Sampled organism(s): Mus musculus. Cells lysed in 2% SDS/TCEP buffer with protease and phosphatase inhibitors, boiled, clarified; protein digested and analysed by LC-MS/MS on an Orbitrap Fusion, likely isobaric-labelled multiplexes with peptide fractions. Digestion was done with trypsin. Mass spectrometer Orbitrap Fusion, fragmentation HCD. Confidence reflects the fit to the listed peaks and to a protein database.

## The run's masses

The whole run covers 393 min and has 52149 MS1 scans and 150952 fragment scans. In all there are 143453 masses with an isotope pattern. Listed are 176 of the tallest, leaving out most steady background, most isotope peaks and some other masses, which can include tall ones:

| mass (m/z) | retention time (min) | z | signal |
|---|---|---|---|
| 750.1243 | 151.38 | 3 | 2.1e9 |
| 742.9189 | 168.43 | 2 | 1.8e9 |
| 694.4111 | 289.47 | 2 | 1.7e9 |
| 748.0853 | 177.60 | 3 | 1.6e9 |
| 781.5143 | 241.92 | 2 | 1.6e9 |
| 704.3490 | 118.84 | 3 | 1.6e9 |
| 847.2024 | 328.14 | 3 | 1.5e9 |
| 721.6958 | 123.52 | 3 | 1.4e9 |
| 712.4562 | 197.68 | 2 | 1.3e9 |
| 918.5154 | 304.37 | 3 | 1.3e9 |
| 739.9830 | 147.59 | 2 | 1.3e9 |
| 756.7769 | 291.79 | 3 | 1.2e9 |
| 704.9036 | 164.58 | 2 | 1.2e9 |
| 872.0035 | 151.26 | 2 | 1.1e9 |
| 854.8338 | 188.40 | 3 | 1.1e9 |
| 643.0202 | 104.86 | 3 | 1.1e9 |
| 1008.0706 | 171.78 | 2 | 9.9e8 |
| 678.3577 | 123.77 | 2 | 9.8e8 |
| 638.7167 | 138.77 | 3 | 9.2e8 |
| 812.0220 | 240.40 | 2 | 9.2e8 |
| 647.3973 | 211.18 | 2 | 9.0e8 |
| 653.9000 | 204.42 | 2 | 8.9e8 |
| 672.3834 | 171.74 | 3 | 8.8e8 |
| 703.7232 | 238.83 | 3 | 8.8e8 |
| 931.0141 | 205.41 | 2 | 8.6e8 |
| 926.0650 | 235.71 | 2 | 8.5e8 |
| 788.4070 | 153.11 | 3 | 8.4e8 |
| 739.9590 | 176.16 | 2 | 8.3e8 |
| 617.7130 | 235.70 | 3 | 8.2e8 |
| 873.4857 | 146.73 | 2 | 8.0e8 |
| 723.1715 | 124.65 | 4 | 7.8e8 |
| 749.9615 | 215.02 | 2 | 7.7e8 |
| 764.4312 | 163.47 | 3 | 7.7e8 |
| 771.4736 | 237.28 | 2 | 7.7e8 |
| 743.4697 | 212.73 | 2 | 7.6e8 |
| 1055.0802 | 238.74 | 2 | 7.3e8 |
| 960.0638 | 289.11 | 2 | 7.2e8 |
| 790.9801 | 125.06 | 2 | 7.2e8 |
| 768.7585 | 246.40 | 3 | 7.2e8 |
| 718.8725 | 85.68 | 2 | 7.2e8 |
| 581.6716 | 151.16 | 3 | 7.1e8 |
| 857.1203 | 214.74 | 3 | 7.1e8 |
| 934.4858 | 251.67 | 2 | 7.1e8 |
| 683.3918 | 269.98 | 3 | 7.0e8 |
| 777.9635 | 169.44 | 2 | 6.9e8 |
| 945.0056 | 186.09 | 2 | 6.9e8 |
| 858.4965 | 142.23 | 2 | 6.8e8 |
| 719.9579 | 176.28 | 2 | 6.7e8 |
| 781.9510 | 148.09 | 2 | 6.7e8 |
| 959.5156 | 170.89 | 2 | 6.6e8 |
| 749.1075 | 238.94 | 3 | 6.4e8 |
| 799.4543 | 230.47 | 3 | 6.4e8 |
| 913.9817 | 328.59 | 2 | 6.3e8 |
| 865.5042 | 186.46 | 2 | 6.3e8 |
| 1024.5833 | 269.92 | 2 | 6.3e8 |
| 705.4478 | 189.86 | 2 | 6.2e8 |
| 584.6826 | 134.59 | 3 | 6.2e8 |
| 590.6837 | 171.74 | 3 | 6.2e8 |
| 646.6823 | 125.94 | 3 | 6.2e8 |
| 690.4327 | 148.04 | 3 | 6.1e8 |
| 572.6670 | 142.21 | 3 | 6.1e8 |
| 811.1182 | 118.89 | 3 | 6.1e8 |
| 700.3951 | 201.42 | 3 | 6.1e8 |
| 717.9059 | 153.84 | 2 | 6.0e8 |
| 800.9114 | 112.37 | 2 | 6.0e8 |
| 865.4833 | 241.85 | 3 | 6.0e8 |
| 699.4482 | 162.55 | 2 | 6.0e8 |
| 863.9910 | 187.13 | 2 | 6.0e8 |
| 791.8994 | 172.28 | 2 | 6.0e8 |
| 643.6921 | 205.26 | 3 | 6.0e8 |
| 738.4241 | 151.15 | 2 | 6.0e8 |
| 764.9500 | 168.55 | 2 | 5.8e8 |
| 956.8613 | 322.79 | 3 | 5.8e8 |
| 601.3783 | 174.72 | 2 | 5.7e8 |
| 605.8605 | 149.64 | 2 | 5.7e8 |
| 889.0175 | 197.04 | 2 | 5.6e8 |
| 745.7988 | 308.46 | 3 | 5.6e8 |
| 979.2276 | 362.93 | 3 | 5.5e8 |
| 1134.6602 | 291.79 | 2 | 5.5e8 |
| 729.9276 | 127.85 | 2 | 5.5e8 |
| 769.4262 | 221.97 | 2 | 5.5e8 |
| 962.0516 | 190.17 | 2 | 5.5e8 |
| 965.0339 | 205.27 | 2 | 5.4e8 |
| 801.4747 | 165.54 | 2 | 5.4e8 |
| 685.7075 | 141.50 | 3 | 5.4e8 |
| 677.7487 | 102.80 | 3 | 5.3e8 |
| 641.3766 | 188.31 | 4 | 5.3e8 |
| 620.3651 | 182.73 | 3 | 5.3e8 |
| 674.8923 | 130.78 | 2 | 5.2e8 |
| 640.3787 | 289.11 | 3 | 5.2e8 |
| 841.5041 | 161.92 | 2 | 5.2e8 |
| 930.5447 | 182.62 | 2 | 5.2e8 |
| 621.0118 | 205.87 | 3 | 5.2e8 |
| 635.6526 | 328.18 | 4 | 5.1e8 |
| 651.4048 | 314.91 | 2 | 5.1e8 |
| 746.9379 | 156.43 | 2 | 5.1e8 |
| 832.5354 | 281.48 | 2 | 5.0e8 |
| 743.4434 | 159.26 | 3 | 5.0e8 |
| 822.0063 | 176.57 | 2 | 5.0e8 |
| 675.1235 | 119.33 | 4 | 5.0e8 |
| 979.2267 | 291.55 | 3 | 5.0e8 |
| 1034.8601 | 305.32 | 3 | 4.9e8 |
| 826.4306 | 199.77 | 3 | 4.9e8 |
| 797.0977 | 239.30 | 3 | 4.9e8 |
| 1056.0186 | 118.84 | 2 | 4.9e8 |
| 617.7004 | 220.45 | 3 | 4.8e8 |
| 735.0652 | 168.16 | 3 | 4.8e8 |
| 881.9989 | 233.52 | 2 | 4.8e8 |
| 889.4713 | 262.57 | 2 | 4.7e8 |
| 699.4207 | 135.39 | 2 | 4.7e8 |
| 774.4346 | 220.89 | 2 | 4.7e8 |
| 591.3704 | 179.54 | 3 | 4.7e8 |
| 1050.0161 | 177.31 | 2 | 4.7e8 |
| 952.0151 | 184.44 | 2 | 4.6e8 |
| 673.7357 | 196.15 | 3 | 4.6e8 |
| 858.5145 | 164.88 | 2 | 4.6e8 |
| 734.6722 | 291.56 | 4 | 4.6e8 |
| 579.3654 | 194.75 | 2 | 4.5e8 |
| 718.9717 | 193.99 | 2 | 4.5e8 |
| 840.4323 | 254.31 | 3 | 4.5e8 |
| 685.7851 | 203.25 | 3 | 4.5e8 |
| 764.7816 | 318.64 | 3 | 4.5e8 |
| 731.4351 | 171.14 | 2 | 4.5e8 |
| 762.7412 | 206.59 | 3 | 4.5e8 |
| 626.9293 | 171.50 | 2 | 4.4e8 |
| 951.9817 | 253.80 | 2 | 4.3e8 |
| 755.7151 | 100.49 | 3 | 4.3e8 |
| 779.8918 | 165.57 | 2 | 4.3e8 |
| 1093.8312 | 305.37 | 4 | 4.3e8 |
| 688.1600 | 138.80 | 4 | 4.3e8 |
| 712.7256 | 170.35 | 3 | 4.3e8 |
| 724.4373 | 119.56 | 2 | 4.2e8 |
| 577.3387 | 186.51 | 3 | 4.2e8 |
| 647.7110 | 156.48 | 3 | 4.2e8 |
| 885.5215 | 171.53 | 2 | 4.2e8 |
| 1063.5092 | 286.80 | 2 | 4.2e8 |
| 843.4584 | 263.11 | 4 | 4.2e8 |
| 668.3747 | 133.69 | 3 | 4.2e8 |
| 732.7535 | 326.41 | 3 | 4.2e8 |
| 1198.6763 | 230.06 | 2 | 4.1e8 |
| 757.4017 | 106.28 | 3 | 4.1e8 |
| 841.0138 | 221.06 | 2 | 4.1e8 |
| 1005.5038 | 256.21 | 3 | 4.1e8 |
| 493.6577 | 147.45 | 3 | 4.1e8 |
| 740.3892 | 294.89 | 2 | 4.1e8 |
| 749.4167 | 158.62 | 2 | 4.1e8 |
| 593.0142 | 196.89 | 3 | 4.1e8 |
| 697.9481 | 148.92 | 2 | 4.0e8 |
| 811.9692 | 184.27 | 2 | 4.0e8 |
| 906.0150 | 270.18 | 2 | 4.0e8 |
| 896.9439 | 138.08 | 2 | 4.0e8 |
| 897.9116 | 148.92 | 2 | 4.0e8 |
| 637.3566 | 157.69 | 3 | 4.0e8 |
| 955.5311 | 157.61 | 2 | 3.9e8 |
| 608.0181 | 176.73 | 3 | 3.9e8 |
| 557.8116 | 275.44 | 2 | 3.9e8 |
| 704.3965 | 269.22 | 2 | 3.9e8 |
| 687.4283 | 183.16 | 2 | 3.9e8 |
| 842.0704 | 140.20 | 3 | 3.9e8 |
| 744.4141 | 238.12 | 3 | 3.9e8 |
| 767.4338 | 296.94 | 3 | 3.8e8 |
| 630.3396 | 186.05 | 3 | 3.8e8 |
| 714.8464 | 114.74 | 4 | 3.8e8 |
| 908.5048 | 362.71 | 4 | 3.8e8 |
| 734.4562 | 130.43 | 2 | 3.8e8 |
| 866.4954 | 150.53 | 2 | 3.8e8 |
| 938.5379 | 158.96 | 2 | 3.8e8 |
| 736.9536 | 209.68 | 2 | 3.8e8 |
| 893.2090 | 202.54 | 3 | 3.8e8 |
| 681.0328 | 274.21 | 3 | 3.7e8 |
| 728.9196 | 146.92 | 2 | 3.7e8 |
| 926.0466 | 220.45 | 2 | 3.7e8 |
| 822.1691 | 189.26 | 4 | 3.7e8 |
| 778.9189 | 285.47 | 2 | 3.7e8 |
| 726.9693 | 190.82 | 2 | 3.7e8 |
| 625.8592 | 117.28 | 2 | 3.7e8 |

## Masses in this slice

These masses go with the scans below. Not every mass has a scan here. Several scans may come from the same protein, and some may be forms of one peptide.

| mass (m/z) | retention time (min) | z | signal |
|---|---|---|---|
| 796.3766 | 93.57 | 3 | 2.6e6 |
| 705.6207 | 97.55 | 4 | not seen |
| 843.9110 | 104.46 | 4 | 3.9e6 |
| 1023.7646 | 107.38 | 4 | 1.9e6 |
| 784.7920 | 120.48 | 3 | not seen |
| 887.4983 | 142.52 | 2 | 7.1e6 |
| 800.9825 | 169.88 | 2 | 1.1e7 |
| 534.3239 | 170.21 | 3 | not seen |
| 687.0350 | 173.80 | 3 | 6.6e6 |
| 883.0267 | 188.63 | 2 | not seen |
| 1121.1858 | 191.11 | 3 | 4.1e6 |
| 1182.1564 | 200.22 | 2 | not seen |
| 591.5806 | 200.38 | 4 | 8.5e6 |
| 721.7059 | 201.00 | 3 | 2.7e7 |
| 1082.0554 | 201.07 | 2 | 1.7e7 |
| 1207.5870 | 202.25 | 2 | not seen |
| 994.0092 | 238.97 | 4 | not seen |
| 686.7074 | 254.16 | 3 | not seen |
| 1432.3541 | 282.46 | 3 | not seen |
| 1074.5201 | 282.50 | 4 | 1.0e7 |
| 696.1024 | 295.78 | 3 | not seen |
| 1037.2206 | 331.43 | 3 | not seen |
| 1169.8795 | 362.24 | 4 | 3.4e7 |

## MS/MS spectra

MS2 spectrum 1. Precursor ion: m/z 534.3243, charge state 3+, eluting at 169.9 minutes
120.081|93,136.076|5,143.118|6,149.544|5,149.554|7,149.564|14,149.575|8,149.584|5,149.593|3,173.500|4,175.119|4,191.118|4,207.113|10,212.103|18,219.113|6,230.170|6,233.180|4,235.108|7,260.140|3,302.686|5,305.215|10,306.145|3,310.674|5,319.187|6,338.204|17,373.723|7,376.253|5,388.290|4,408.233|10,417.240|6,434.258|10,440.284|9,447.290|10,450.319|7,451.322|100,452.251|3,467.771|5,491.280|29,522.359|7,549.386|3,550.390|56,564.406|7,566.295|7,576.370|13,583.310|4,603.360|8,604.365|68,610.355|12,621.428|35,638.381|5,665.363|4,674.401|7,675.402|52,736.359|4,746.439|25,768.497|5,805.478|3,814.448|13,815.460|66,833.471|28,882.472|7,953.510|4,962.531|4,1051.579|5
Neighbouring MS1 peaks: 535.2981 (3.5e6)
Call: (+304.21)-EGIAASFAVK(+304.21), probability 0.99
Protein: eIF5-mimic protein 1 (Bzw2, Q91VK1)
Matched peaks:
- Imm-F, 120.081
- int FA-28, 191.118
- int SF-28, 207.113
- int FA, 219.113
- int SF, 235.108
- whole tag, 305.215
- int ASF, 306.145
- b(1), 434.258
- y(1), 451.322
- b(2), 491.280
- y(2), 550.390
- a(3), 576.370
- b(3), 604.365
- y(3), 621.428
- b(4), 675.402
- b(5), 746.439
- y(4), 768.497
- a(6), 805.478
- b(6)-18, 815.460
- b(6), 833.471
- b(7)-18, 962.531
- b(8), 1051.579

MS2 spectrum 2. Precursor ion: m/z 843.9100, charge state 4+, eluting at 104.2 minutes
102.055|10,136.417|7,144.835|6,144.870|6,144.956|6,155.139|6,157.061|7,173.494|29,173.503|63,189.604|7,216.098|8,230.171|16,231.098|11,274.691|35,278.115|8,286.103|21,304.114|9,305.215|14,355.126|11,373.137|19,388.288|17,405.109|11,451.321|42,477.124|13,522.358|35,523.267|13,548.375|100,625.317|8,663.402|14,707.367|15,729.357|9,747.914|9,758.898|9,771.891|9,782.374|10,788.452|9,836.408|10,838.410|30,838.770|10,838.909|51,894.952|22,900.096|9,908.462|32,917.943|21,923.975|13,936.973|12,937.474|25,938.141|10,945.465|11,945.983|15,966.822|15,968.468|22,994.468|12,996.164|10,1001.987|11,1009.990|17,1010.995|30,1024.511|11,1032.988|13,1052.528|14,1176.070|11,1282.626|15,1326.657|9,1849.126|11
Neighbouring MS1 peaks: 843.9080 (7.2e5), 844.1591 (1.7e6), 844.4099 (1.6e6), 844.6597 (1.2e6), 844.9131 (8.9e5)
Call: (+304.21)-ELENRPQENTC(+57.02)ITETTEAC(+57.02)EDPK(+304.21), probability 0.90
Protein: DnaJ homolog subfamily C member 21 (Dnajc21, E9Q8D0)
Matched peaks:
- Imm-E, 102.055
- y(2)(2+), 274.691
- whole tag, 305.215
- int C(+57.02)ED, 405.109
- y(1), 451.321
- y(2), 548.375
- y(3), 663.402
- b(11)(2+), 838.410
- b(11)(2+) M+1, 838.909
- b(12)(2+), 894.952
- b(14)(2+), 1009.990

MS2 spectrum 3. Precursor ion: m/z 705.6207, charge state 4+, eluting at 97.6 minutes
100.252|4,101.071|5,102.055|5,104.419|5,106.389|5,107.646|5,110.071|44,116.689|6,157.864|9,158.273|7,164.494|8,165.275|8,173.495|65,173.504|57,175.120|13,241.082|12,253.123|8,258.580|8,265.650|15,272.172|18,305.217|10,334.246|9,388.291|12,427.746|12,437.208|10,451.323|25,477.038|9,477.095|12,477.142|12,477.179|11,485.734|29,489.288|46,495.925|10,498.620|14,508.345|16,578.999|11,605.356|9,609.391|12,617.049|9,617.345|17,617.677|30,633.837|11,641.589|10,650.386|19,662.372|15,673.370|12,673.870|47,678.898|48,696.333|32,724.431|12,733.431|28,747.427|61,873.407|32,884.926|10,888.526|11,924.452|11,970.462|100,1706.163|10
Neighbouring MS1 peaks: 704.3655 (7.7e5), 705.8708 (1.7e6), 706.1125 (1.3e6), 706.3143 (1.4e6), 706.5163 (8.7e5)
Call: (+304.21)-TILRPEVGEGHIQDPPESQEQR, probability 0.90
Protein: Gem-associated protein 7 (Gemin7, Q9CWY4)
Matched peaks:
- Imm-Q, 101.071
- Imm-E, 102.055
- Imm-H, 110.071
- y(1), 175.120
- whole tag, 305.217
- y(7)(2+), 437.208
- y(8)(2+), 485.734
- b(11)(3+), 498.620
- b(13)(3+), 578.999
- b(14)(3+), 617.345
- b(14)(3+) M+1, 617.677
- b(9)(2+), 650.386
- b(10)(2+), 678.898
- b(11)(2+), 747.427
- y(7), 873.407
- y(8), 970.462

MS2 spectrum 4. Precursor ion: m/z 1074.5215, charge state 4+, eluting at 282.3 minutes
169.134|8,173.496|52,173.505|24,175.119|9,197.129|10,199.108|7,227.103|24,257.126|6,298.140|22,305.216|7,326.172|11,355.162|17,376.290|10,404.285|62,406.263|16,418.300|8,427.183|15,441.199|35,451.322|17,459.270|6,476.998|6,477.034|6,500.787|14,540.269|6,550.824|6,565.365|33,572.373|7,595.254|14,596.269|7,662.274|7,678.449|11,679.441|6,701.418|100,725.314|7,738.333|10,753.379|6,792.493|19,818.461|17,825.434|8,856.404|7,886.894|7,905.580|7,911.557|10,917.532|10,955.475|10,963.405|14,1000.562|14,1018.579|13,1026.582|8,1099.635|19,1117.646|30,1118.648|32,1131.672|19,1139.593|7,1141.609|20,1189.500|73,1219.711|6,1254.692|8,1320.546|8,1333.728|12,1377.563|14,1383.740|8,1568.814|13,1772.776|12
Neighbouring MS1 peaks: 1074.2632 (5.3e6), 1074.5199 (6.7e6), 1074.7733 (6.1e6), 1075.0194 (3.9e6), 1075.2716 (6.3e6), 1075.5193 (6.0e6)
Call: (+304.21)-VPAEPLDDLEGQPEQTGTLEVPVAQGMPEATEQDEDR, probability 0.90
Protein: Nestin (Nes, Q6P5H2)
Matched peaks:
- y(1), 175.119
- int AQG, 257.126
- int PAE, 298.140
- whole tag, 305.216
- int PLD, 326.172
- int QPE, 355.162
- a(1), 376.290
- b(1), 404.285
- int PLDD, 441.199
- b(3), 572.373
- y(10)(2+), 595.254
- y(5), 662.274
- b(4), 701.418
- y(16)(2+), 886.894
- b(6), 911.557
- y(8), 963.405
- b(7), 1026.582
- b(8), 1141.609
- y(10), 1189.500
- b(9), 1254.692
- y(11), 1320.546
- y(12), 1377.563
- b(10), 1383.740
- b(12), 1568.814
- y(16), 1772.776

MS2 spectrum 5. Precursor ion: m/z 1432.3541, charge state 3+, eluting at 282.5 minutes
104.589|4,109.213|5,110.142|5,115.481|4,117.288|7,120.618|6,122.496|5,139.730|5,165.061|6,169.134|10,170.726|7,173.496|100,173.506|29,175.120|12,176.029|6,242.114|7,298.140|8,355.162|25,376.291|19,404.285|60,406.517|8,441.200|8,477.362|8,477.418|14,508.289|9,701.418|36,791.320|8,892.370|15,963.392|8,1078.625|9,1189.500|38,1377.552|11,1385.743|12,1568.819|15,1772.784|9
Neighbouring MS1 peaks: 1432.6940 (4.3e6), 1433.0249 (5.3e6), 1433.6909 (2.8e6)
Same neutral mass as scan 4, at another charge and at about the same time. The peaks in common include that scan's b(1), b(4), b(12), y(1), y(10), y(12) and y(16).
Call: (+304.21)-VPAEPLDDLEGQPEQTGTLEVPVAQGMPEATEQDEDR, probability 0.90
Protein: Nestin (Nes, Q6P5H2)
Matched peaks:
- y(1), 175.120
- int PAE, 298.140
- int QPE, 355.162
- a(1), 376.291
- b(1), 404.285
- int PLDD, 441.200
- b(4), 701.418
- y(6), 791.320
- y(7), 892.370
- y(10), 1189.500
- y(12), 1377.552
- b(12), 1568.819
- y(16), 1772.784

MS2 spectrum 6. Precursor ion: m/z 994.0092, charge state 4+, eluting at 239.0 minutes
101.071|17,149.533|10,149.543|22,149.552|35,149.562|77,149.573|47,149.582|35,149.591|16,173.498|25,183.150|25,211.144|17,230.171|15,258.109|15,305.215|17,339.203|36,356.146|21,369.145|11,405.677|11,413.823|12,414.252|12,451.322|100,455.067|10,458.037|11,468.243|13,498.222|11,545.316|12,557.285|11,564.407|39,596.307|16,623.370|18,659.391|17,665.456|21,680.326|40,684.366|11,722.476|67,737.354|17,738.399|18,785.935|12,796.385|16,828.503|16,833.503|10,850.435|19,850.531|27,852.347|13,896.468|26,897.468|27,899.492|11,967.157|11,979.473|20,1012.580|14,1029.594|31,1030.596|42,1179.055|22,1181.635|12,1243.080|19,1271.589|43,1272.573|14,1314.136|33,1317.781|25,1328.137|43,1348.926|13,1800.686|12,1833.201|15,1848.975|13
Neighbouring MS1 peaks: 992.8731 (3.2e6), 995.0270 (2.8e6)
Call: (+304.21)-MEN(+0.98)GLEQAEGQVVLHGDEDQGIPLQEQGTLK(+304.21) picked at isotope +1, probability 0.90
Protein: Nestin (Nes, Q6P5H2)
Matched peaks:
- Imm-Q, 101.071
- int AEG, 258.109
- whole tag, 305.215
- int PLQ, 339.203
- y(1), 451.322
- y(7)-18(2+), 545.316
- y(2), 564.407
- int PLQEQ, 596.307
- y(9)(2+), 659.391
- y(3), 665.456
- b(3), 680.326
- y(4), 722.476
- b(4), 737.354
- y(5)-17, 833.503
- b(5), 850.435
- y(5), 850.531
- b(6), 979.473
- b(19)(2+), 1179.055
- b(20)(2+), 1243.080
- b(21)(2+), 1271.589
- y(9), 1317.781
- b(22)(2+), 1328.137

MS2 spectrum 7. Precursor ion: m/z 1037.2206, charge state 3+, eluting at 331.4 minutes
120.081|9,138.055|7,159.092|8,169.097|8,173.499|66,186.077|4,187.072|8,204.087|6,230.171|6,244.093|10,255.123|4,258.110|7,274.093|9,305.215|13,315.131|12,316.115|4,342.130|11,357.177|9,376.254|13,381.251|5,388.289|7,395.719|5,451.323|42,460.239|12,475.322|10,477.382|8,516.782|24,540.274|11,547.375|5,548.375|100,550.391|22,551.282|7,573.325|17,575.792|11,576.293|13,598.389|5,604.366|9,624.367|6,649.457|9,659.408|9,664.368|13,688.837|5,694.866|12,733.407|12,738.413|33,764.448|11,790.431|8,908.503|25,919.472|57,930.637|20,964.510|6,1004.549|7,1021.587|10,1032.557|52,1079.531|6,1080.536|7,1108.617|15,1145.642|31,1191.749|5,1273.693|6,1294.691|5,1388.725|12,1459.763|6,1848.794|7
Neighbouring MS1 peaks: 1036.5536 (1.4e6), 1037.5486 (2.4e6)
Call: (+304.21)-AVEEGELLQDAVGEAWSLGSSEPK(+304.21), probability 0.90
Protein: Nestin (Nes, Q6P5H2)
Matched peaks:
- Imm-W, 159.092
- int EG, 187.072
- int QD, 244.093
- int GEA, 258.110
- whole tag, 305.215
- int QDA, 315.131
- int EEG, 316.115
- int LQD, 357.177
- b(1), 376.254
- y(1), 451.323
- b(2), 475.322
- y(2), 548.375
- b(3), 604.366
- y(3)-18, 659.408
- b(4), 733.407
- y(4), 764.448
- b(5), 790.431
- y(6), 908.503
- b(6), 919.472
- y(7), 1021.587
- b(7), 1032.557
- y(8), 1108.617
- b(8), 1145.642
- b(9), 1273.693
- y(9), 1294.691
- b(10), 1388.725
- b(11), 1459.763
Likely interfering peptide: (+304.21)-AFTNPEDAC(+57.02)SFITSANFPALVVK(+304.21)/3 at m/z 1036.55, with y(2) 550.391, b(3) 624.367, y(3) 649.457, b(4) 738.413, y(6) 930.637, b(6) 964.510, b(7) 1079.531, y(8) 1191.749

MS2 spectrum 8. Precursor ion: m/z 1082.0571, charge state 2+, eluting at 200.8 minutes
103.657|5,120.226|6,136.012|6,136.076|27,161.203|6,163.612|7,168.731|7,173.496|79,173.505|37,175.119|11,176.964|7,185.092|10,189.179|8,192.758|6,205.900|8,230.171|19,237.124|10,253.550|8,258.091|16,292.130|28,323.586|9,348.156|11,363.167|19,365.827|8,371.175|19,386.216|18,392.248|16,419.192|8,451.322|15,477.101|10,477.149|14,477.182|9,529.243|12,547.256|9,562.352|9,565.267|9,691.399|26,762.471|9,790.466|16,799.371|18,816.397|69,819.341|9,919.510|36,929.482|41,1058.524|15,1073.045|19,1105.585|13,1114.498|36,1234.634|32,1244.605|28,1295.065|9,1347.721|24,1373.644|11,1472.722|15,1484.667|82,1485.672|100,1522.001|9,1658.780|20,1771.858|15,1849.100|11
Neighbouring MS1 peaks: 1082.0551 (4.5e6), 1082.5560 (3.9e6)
Call: (+304.21)-SLGEVEWELPGSGSQQR, probability 0.99
Protein: Nestin (Nes, Q6P5H2)
Matched peaks:
- y(1), 175.119
- b(1), 392.248
- b(3), 562.352
- b(4), 691.399
- a(5), 762.471
- b(5), 790.466
- y(8)-17, 799.371
- y(8), 816.397
- b(6), 919.510
- y(9), 929.482
- y(10), 1058.524
- prec-18(2+), 1073.045
- b(7), 1105.585
- b(8), 1234.634
- y(11), 1244.605
- b(9), 1347.721
- y(12), 1373.644
- y(13), 1472.722
- y(15), 1658.780
- y(16), 1771.858

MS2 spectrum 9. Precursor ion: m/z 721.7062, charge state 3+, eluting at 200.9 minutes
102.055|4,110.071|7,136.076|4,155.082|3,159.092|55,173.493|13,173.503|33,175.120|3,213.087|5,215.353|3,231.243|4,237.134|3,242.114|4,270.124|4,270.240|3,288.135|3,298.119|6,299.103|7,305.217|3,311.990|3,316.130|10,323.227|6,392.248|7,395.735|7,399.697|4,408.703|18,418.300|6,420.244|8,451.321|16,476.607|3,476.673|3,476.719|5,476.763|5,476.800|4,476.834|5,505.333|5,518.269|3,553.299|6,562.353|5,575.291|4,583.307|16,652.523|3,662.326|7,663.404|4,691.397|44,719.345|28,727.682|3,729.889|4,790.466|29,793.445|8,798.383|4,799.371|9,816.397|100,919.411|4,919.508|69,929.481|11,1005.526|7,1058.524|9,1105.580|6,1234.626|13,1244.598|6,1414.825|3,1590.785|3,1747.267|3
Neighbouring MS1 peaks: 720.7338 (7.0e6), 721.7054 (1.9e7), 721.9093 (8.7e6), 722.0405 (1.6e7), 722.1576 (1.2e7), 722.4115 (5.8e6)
Same neutral mass as scan 8, at another charge and at about the same time. The peaks in common include scan 8's b(6), b(7), b(8), y(1), y(8), y(9), y(10) and y(11).
Call: (+304.21)-SLGEVEWELPGSGSQQR, probability 0.99
Protein: Nestin (Nes, Q6P5H2)
Matched peaks:
- Imm-E, 102.055
- int PG, 155.082
- Imm-W, 159.092
- y(1), 175.120
- int PGS, 242.114
- int EW-28, 288.135
- int EW-18, 298.119
- whole tag, 305.217
- int EW, 316.130
- b(1), 392.248
- y(8)-18(2+), 399.697
- y(8)(2+), 408.703
- b(2), 505.333
- y(4), 518.269
- b(3), 562.353
- y(5), 575.291
- y(6), 662.326
- a(4), 663.404
- b(4), 691.397
- y(7), 719.345
- b(5), 790.466
- y(8)-18, 798.383
- y(8)-17, 799.371
- y(8), 816.397
- b(6), 919.508
- y(9), 929.481
- y(10), 1058.524
- b(7), 1105.580
- b(8), 1234.626
- y(11), 1244.598

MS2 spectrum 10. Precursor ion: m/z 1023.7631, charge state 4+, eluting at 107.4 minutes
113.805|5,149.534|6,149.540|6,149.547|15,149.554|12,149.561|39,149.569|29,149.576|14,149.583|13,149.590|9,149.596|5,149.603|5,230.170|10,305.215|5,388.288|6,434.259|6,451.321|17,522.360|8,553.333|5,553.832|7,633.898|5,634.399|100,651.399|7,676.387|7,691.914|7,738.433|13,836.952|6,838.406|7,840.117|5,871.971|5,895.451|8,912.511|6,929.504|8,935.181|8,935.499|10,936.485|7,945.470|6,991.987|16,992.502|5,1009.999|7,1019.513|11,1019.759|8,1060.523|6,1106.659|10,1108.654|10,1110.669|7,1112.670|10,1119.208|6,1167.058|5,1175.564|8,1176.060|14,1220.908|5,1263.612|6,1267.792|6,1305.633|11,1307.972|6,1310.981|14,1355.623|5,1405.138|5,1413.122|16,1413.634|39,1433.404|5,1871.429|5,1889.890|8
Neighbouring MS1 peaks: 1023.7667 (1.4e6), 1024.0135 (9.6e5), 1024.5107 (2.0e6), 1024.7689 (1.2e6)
Relative to scan 2, the neutral mass is about 719.41 Da heavier. Recurring here: that scan's b(11)(2+), b(14)(2+) and y(1). Moved by the same mass, divided by the ion's charge: scan 2's y(2) to 1267.792 (y(6) here), y(2)(2+) to 634.399 (y(6)(2+) here).
Call: (+304.21)-ELENRPQENTC(+57.02)ITETTEAC(+57.02)EDPK(+304.21)SEAK(+304.21), probability 0.99
Protein: DnaJ homolog subfamily C member 21 (Dnajc21, E9Q8D0)
Matched peaks:
- whole tag, 305.215
- b(1), 434.259
- y(1), 451.321
- y(2), 522.360
- y(6)(2+), 634.399
- y(3), 651.399
- b(3), 676.387
- y(7)(2+), 691.914
- y(4), 738.433
- b(11)(2+), 838.406
- y(10)(2+), 871.971
- b(5)-17, 929.504
- y(11)(2+), 936.485
- b(13)(2+), 945.470
- b(14)(2+), 1009.999
- prec-17(4+), 1019.513
- prec-17(4+) M+1, 1019.759
- b(15)(2+), 1060.523
- b(17)-17(2+), 1167.058
- b(17)(2+), 1175.564
- b(17)(2+) M+1, 1176.060
- y(6), 1267.792
- b(20)(2+), 1355.623
- b(21)(2+), 1413.122
- b(21)(2+) M+1, 1413.634

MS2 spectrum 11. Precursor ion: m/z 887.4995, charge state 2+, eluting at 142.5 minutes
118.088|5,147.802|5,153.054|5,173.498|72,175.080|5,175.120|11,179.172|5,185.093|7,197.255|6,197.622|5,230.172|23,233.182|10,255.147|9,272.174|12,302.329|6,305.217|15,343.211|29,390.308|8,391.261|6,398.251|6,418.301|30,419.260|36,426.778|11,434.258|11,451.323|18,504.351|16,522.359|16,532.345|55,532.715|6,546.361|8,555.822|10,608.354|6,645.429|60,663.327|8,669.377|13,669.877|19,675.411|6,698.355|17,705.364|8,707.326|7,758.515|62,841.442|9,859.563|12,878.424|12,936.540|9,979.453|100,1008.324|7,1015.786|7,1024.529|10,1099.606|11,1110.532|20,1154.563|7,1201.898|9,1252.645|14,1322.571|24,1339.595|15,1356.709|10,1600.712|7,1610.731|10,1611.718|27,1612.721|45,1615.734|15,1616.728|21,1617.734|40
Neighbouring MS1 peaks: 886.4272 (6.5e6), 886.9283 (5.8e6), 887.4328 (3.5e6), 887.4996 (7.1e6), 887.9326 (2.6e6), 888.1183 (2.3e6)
Call: (+304.21)-IQEYGELDAK(+304.21), probability 0.90
Protein: Protein SDA1 homolog (Sdad1, Q80UZ2)
Matched peaks:
- whole tag, 305.217
- a(1), 390.308
- b(1), 418.301
- y(1), 451.323
- y(2)-18, 504.351
- y(2), 522.359
- b(2), 546.361
- b(3), 675.411
- y(6), 936.540
- b(6), 1024.529
- y(7), 1099.606
- b(8), 1252.645
- y(9), 1356.709

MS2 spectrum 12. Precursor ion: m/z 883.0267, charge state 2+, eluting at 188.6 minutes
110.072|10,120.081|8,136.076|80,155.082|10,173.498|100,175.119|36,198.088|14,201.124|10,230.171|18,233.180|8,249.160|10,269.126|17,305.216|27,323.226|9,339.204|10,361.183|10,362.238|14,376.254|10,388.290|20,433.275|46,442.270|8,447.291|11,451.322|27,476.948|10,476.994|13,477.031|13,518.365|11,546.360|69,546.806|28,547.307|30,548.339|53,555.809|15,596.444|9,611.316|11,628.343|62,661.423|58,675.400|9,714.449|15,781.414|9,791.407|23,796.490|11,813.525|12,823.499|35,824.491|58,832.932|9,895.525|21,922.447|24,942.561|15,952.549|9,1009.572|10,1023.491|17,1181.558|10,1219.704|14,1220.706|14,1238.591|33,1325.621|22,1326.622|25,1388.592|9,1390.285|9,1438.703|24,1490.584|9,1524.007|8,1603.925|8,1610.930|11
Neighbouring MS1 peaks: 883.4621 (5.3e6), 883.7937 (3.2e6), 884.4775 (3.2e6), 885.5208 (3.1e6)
Call: (+304.21)-GALPAVEPFQK(+304.21), probability 0.99
Protein: DNA-directed RNA polymerases I and III subunit RPAC2 (Polr1d, P97304)
Matched peaks:
- Imm-F, 120.081
- whole tag, 305.216
- b(1), 362.238
- b(2), 433.275
- y(1), 451.322
- a(3), 518.365
- b(3), 546.360
- b(5), 714.449
- b(6), 813.525
- y(4), 823.499
- b(7), 942.561
- y(5), 952.549
- y(8), 1219.704
- y(8) M+1, 1220.706

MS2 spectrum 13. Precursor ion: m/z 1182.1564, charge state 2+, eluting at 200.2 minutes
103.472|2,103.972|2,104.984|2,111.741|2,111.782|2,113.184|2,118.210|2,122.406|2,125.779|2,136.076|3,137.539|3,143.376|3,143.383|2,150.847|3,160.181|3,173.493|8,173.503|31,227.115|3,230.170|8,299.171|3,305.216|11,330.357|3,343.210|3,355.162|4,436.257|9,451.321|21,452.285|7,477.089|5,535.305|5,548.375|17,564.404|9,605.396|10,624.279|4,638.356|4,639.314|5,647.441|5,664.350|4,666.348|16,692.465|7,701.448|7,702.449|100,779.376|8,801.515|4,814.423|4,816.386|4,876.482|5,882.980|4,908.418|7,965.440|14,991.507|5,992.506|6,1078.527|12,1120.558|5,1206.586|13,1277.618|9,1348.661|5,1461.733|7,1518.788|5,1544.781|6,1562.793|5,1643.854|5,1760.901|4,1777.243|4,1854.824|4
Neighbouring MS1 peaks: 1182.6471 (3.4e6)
Call: (+304.21)-TEEDEGLQAALTVPGPK(+304.21), probability 0.99
Protein: Nestin (Nes, Q6P5H2)
Matched peaks:
- int GLQ, 299.171
- whole tag, 305.216
- y(1), 451.321
- b(2), 535.305
- y(2), 548.375
- y(3), 605.396
- b(3), 664.350
- y(4), 702.449
- b(4), 779.376
- y(5), 801.515
- b(5), 908.418
- b(6), 965.440
- b(7), 1078.527
- b(8), 1206.586
- b(9), 1277.618
- b(10), 1348.661
- b(11), 1461.733
- b(12)-18, 1544.781
- b(12), 1562.793
- b(13)-18, 1643.854

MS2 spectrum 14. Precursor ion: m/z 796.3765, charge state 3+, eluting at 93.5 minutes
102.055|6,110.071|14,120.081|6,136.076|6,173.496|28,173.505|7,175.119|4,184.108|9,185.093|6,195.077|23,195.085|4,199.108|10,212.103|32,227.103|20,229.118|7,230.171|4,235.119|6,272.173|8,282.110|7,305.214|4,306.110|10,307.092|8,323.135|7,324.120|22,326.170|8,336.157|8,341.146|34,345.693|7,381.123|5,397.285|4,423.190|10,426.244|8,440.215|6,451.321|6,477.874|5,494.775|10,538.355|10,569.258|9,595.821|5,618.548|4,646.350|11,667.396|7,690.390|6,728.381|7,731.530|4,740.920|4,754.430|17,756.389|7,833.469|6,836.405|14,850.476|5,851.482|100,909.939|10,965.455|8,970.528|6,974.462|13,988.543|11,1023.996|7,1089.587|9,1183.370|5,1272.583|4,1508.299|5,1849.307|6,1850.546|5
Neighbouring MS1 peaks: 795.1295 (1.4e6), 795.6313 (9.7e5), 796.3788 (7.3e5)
Call: NPEVEFC(+57.02)GYTTTHPSESK(+304.21), probability 0.99
Protein: DNA-directed RNA polymerases I and III subunit RPAC2 (Polr1d, P97304)
Matched peaks:
- Imm-E, 102.055
- Imm-H, 110.071
- Imm-F, 120.081
- Imm-Y, 136.076
- a(2), 184.108
- int PS, 185.093
- b(2)-17, 195.077
- int PE-28, 199.108
- b(2), 212.103
- int PE, 227.103
- int EV, 229.118
- int HP, 235.119
- whole tag, 305.214
- b(3)-18, 323.135
- b(3)-17, 324.120
- int PEV, 326.170
- b(3), 341.146
- int C(+57.02)GY, 381.123
- b(4)-17, 423.190
- y(5)(2+), 426.244
- b(4), 440.215
- y(1), 451.321
- y(6)(2+), 494.775
- y(2), 538.355
- b(5), 569.258
- y(8)(2+), 595.821
- y(9)(2+), 646.350
- y(3), 667.396
- y(4), 754.430
- y(11)(2+), 756.389
- y(5)-18, 833.469
- y(12)(2+), 836.405
- y(5), 851.482
- y(13)(2+), 909.939
- y(14)-18(2+), 965.455
- y(6)-18, 970.528
- y(14)(2+), 974.462
- y(6), 988.543
- y(15)(2+), 1023.996
- y(7), 1089.587

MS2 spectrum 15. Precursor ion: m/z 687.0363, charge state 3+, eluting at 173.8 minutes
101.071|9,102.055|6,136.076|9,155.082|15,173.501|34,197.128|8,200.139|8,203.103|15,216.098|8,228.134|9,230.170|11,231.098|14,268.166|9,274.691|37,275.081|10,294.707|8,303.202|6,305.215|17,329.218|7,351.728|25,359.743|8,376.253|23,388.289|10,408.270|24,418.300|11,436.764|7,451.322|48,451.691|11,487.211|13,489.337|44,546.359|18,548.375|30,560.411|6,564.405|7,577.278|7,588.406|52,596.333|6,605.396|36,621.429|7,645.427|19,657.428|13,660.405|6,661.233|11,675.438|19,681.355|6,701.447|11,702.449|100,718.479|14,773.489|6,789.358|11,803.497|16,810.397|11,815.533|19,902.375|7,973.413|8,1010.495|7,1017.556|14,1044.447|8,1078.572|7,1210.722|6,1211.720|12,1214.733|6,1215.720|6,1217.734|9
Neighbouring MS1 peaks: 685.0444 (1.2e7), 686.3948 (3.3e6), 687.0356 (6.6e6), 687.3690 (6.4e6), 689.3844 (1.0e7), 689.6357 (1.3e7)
Compared with scan 13, the neutral mass is about 304.21 Da lighter. Recurring here: that scan's y(1), y(2), y(3) and y(4). Moved by the same mass: that scan's b(2) to 231.098, b(6) to 661.233, b(8) to 902.375, b(9) to 973.413, b(10) to 1044.447.
Call: TEEDEGLQAALTVPGPK(+304.21), probability 0.98
Protein: Nestin (Nes, Q6P5H2)
Matched peaks:
- Imm-Q, 101.071
- Imm-E, 102.055
- a(2), 203.103
- b(2), 231.098
- y(2)(2+), 274.691
- y(3)(2+), 303.202
- whole tag, 305.215
- y(4)(2+), 351.728
- y(1), 451.322
- y(2), 548.375
- y(3), 605.396
- b(6), 661.233
- prec-17(3+), 681.355
- y(4), 702.449
- b(8), 902.375
- b(9), 973.413
- b(10), 1044.447

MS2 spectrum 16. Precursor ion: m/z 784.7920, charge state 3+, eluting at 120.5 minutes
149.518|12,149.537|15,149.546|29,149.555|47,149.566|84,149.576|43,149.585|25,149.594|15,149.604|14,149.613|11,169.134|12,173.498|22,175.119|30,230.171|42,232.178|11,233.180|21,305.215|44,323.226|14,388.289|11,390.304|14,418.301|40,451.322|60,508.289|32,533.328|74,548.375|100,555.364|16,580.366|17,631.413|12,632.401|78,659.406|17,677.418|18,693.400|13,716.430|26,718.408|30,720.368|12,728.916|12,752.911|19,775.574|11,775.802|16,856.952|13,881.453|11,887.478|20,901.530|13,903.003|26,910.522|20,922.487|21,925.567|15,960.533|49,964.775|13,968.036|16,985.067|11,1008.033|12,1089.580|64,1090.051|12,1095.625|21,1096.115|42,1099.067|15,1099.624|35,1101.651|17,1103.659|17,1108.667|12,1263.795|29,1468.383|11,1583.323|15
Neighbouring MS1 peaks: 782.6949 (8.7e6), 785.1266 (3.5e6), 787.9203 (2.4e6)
Call: (+304.21)-IDQGLEEPGK(+304.21)EPK(+304.21), probability 0.99
Protein: Nestin (Nes, Q6P5H2)
Matched peaks:
- whole tag, 305.215
- a(1), 390.304
- b(1), 418.301
- y(1), 451.322
- b(2), 533.328
- y(2), 548.375
- y(4)(2+), 555.364
- y(6)(2+), 632.401
- y(3)-18, 659.406
- y(3), 677.418
- int EPGK(+304.21), 716.430
- b(4), 718.408
- y(11)-18(2+), 901.530
- b(11)(2+), 903.003
- y(11)(2+), 910.522
- b(6), 960.533
- y(12)(2+), 968.036
- b(7), 1089.580
- y(6), 1263.795

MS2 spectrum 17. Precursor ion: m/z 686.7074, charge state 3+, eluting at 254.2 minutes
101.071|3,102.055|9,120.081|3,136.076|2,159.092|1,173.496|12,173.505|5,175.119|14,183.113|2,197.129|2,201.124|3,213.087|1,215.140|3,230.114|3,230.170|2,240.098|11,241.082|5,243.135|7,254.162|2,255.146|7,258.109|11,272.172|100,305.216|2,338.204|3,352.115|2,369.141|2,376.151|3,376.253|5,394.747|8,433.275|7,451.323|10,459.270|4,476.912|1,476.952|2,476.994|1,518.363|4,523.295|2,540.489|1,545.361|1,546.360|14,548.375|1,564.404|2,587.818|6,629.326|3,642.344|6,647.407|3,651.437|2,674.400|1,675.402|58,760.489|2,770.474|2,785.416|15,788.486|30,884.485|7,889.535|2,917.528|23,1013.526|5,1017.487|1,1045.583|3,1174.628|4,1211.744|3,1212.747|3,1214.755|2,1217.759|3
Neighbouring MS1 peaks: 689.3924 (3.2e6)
Call: (+304.21)-AGLELEQEVVGLEDPR, probability 0.99
Protein: Nestin (Nes, Q6P5H2)
Matched peaks:
- Imm-Q, 101.071
- Imm-E, 102.055
- y(1), 175.119
- int DP, 213.087
- int LE-28, 215.140
- int EQ-28, 230.114
- int EQ-18, 240.098
- int LE, 243.135
- y(2)-18, 254.162
- y(2)-17, 255.146
- int EQ, 258.109
- y(2), 272.172
- whole tag, 305.216
- b(1), 376.253
- b(2), 433.275
- a(3), 518.363
- b(3), 546.360
- y(5), 629.326
- a(4), 647.407
- b(4), 675.402
- a(5), 760.489
- b(5)-18, 770.474
- y(7), 785.416
- b(5), 788.486
- y(8), 884.485
- a(6), 889.535
- b(6), 917.528
- y(9), 1013.526
- b(7), 1045.583
- b(8), 1174.628

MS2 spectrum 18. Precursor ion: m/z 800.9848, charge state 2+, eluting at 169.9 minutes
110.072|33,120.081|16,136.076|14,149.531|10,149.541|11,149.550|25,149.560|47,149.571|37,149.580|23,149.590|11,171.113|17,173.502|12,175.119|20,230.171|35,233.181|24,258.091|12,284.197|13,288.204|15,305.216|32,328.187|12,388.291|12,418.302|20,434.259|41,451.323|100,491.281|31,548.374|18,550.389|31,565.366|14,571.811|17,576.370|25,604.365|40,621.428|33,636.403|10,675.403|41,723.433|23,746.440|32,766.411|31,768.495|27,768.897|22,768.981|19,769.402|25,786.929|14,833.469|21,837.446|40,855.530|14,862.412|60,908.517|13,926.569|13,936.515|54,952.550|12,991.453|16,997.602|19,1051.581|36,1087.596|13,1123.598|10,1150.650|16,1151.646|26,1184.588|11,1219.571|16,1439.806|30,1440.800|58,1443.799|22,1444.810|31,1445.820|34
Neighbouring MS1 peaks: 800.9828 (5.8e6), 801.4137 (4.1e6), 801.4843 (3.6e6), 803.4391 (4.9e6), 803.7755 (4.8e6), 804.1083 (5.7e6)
Same neutral mass as scan 1, at another charge and at about the same time. Shared peaks include that scan's b(4), b(5), b(6), b(8), y(1), y(2), y(3) and y(4).
Call: (+304.21)-EGIAASFAVK(+304.21), probability 0.99
Protein: eIF5-mimic protein 1 (Bzw2, Q91VK1)
Matched peaks:
- Imm-F, 120.081
- whole tag, 305.216
- b(1), 434.259
- y(1), 451.323
- b(2), 491.281
- y(2), 550.389
- a(3), 576.370
- b(3), 604.365
- y(3), 621.428
- b(4), 675.403
- b(5), 746.440
- y(4), 768.495
- b(6), 833.469
- y(5), 855.530
- y(6), 926.569
- y(7), 997.602
- b(8), 1051.581
- b(9), 1150.650

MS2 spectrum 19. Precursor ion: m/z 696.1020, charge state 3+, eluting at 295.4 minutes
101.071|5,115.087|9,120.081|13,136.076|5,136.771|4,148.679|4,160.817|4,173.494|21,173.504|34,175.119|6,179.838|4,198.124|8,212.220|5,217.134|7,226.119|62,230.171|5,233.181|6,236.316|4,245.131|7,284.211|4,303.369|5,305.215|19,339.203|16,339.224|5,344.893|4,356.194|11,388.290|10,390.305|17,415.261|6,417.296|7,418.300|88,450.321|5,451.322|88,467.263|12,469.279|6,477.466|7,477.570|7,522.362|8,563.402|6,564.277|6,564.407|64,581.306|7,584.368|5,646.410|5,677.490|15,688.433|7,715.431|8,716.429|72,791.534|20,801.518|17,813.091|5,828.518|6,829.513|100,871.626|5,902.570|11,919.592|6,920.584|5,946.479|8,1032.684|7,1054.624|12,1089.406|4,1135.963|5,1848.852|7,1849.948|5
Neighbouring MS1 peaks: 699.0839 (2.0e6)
Call: (+304.21)-LPSNLPQLQNLIK(+304.21), probability 0.99
Protein: Protein SDA1 homolog (Sdad1, Q80UZ2)
Matched peaks:
- Imm-Q, 101.071
- int PQ-28, 198.124
- int PQ, 226.119
- whole tag, 305.215
- int LPQ, 339.203
- int LQN, 356.194
- a(1), 390.305
- b(1), 418.300
- y(1), 451.322
- int PQLQ, 467.263
- int LQNL, 469.279
- y(2), 564.407
- int PQLQN, 581.306
- y(3), 677.490
- a(4), 688.433
- b(4), 716.429
- y(4), 791.534
- a(5), 801.518
- b(5), 829.513
- y(5)-17, 902.570
- y(5), 919.592
- y(6), 1032.684
- b(7), 1054.624

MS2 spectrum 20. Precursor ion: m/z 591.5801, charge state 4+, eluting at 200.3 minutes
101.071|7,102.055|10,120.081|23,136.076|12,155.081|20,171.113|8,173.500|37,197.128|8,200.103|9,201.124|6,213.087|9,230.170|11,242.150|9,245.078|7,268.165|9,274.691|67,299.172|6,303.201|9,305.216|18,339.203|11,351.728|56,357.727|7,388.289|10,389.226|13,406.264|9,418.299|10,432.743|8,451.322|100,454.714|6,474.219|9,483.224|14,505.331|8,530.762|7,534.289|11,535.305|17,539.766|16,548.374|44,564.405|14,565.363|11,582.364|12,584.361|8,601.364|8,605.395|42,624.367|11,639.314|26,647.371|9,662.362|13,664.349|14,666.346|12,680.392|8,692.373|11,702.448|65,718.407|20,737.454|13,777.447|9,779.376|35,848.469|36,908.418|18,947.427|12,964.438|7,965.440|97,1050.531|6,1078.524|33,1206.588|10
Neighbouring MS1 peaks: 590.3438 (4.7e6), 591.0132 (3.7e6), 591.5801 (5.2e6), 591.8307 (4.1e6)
The same neutral mass as scan 13, at another charge and at about the same time. Recurring here: that scan's b(5), b(6), b(7), b(8), y(1), y(2), y(3) and y(4).
Call: (+304.21)-TEEDEGLQAALTVPGPK(+304.21), probability 0.99
Protein: Nestin (Nes, Q6P5H2)
Matched peaks:
- Imm-Q, 101.071
- Imm-E, 102.055
- int PG, 155.081
- int GL, 171.113
- int VP, 197.128
- int QA, 200.103
- int TV, 201.124
- int LQ, 242.150
- int ED, 245.078
- y(2)(2+), 274.691
- int GLQ, 299.172
- y(3)(2+), 303.201
- whole tag, 305.216
- y(4)(2+), 351.728
- b(1), 406.264
- y(1), 451.322
- b(2), 535.305
- y(2), 548.374
- y(3), 605.395
- b(3), 664.349
- y(4), 702.448
- b(4), 779.376
- b(5), 908.418
- b(6)-18, 947.427
- b(6), 965.440
- a(7), 1050.531
- b(7), 1078.524
- b(8), 1206.588

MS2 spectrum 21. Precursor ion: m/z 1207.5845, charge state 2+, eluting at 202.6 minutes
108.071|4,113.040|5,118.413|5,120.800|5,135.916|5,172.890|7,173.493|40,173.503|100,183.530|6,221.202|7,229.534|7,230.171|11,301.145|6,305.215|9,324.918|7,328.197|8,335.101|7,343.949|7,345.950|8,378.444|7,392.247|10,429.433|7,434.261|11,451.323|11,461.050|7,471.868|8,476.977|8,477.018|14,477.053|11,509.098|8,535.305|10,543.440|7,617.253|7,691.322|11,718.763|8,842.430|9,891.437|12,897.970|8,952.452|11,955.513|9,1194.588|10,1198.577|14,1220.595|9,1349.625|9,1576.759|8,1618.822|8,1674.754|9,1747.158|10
Call: (+304.21)-SSETENIESLETVGEC(+57.02)LGR, probability 0.90
Protein: Nestin (Nes, Q6P5H2)
Matched peaks:
- whole tag, 305.215
- y(3)-17, 328.197
- b(1), 392.247
- y(6), 691.322
- y(8), 891.437
- b(6), 952.452
- b(8), 1194.588
- prec-18(2+), 1198.577
- y(11), 1220.595
- y(12), 1349.625
- y(14), 1576.759

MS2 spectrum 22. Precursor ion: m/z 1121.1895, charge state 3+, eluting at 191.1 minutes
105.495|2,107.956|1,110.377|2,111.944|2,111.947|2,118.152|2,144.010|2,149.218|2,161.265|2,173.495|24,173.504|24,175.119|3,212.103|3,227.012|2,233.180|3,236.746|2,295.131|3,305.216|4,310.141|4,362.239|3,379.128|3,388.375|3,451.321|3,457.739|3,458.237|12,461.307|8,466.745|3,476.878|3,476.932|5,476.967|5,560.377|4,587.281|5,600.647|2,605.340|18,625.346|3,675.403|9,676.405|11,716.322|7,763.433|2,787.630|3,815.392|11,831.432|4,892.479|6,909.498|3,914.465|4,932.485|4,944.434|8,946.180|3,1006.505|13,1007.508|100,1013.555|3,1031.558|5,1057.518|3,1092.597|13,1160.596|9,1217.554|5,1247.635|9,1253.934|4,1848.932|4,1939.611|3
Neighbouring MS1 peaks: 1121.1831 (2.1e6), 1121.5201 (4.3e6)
Call: (+304.21)-WNPETVESPGGVEDSQQC(+57.02)LEVEEGPER, probability 0.99
Protein: Nestin (Nes, Q6P5H2)
Matched peaks:
- y(1), 175.119
- int PGG, 212.103
- whole tag, 305.216
- y(4), 458.237
- y(5), 587.281
- b(2), 605.340
- y(6), 716.322
- y(7), 815.392
- b(4), 831.432
- b(5)-18, 914.465
- b(5), 932.485
- y(8), 944.434
- b(6)-18, 1013.555
- b(6), 1031.558
- y(9), 1057.518
- b(7), 1160.596
- y(10), 1217.554
- b(8), 1247.635

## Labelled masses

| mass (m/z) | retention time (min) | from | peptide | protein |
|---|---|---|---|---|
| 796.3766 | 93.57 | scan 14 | NPEVEFC(+57.02)GYTTTHPSESK(+304.21) | Polr1d |
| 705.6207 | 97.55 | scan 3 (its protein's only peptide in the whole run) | (+304.21)-TILRPEVGEGHIQDPPESQEQR | Gemin7 (rests on one peptide) |
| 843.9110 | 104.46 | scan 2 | (+304.21)-ELENRPQENTC(+57.02)ITETTEAC(+57.02)EDPK(+304.21) | Dnajc21 |
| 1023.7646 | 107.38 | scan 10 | (+304.21)-ELENRPQENTC(+57.02)ITETTEAC(+57.02)EDPK(+304.21)SEAK(+304.21) | Dnajc21 |
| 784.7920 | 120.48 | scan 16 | (+304.21)-IDQGLEEPGK(+304.21)EPK(+304.21) | Nes |
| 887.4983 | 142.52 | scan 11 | (+304.21)-IQEYGELDAK(+304.21) | Sdad1 |
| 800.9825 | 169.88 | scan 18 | (+304.21)-EGIAASFAVK(+304.21) | Bzw2 |
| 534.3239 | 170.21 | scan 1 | (+304.21)-EGIAASFAVK(+304.21) | Bzw2 |
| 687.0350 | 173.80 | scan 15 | TEEDEGLQAALTVPGPK(+304.21) | Nes |
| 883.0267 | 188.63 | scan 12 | (+304.21)-GALPAVEPFQK(+304.21) | Polr1d |
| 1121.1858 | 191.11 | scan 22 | (+304.21)-WNPETVESPGGVEDSQQC(+57.02)LEVEEGPER | Nes |
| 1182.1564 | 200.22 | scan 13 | (+304.21)-TEEDEGLQAALTVPGPK(+304.21) | Nes |
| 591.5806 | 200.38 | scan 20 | (+304.21)-TEEDEGLQAALTVPGPK(+304.21) | Nes |
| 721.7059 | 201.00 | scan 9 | (+304.21)-SLGEVEWELPGSGSQQR | Nes |
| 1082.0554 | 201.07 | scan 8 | (+304.21)-SLGEVEWELPGSGSQQR | Nes |
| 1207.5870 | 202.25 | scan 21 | (+304.21)-SSETENIESLETVGEC(+57.02)LGR | Nes |
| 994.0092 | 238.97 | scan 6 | (+304.21)-MEN(+0.98)GLEQAEGQVVLHGDEDQGIPLQEQGTLK(+304.21) picked at isotope +1 | Nes |
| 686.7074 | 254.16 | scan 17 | (+304.21)-AGLELEQEVVGLEDPR | Nes |
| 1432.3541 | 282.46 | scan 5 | (+304.21)-VPAEPLDDLEGQPEQTGTLEVPVAQGMPEATEQDEDR | Nes |
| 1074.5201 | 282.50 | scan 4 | (+304.21)-VPAEPLDDLEGQPEQTGTLEVPVAQGMPEATEQDEDR | Nes |
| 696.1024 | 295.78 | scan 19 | (+304.21)-LPSNLPQLQNLIK(+304.21) | Sdad1 |
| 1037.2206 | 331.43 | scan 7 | (+304.21)-AVEEGELLQDAVGEAWSLGSSEPK(+304.21) | Nes |
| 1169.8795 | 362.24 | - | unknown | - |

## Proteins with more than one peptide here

- Scans 2 and 10: 2 peptides of DnaJ homolog subfamily C member 21 (Dnajc21, E9Q8D0). These scans cover residues 426-452 of its 531 residues.
- Scans 4, 5, 6, 7, 8, 9, 13, 15, 16, 17, 20, 21 and 22: 9 peptides of Nestin (Nes, Q6P5H2). These scans cover residues 1106-1124, 1181-1207, 1216-1232, 1271-1294, 1298-1334, 1354-1369, 1390-1402, 1459-1475 and 1801-1831 of its 1864 residues.
- Scans 11 and 19: 2 peptides of Protein SDA1 homolog (Sdad1, Q80UZ2). These scans cover residues 9-21 and 464-473 of its 687 residues.
- Scans 12 and 14: 2 peptides of DNA-directed RNA polymerases I and III subunit RPAC2 (Polr1d, P97304). These scans cover residues 62-79 and 88-98 of its 133 residues.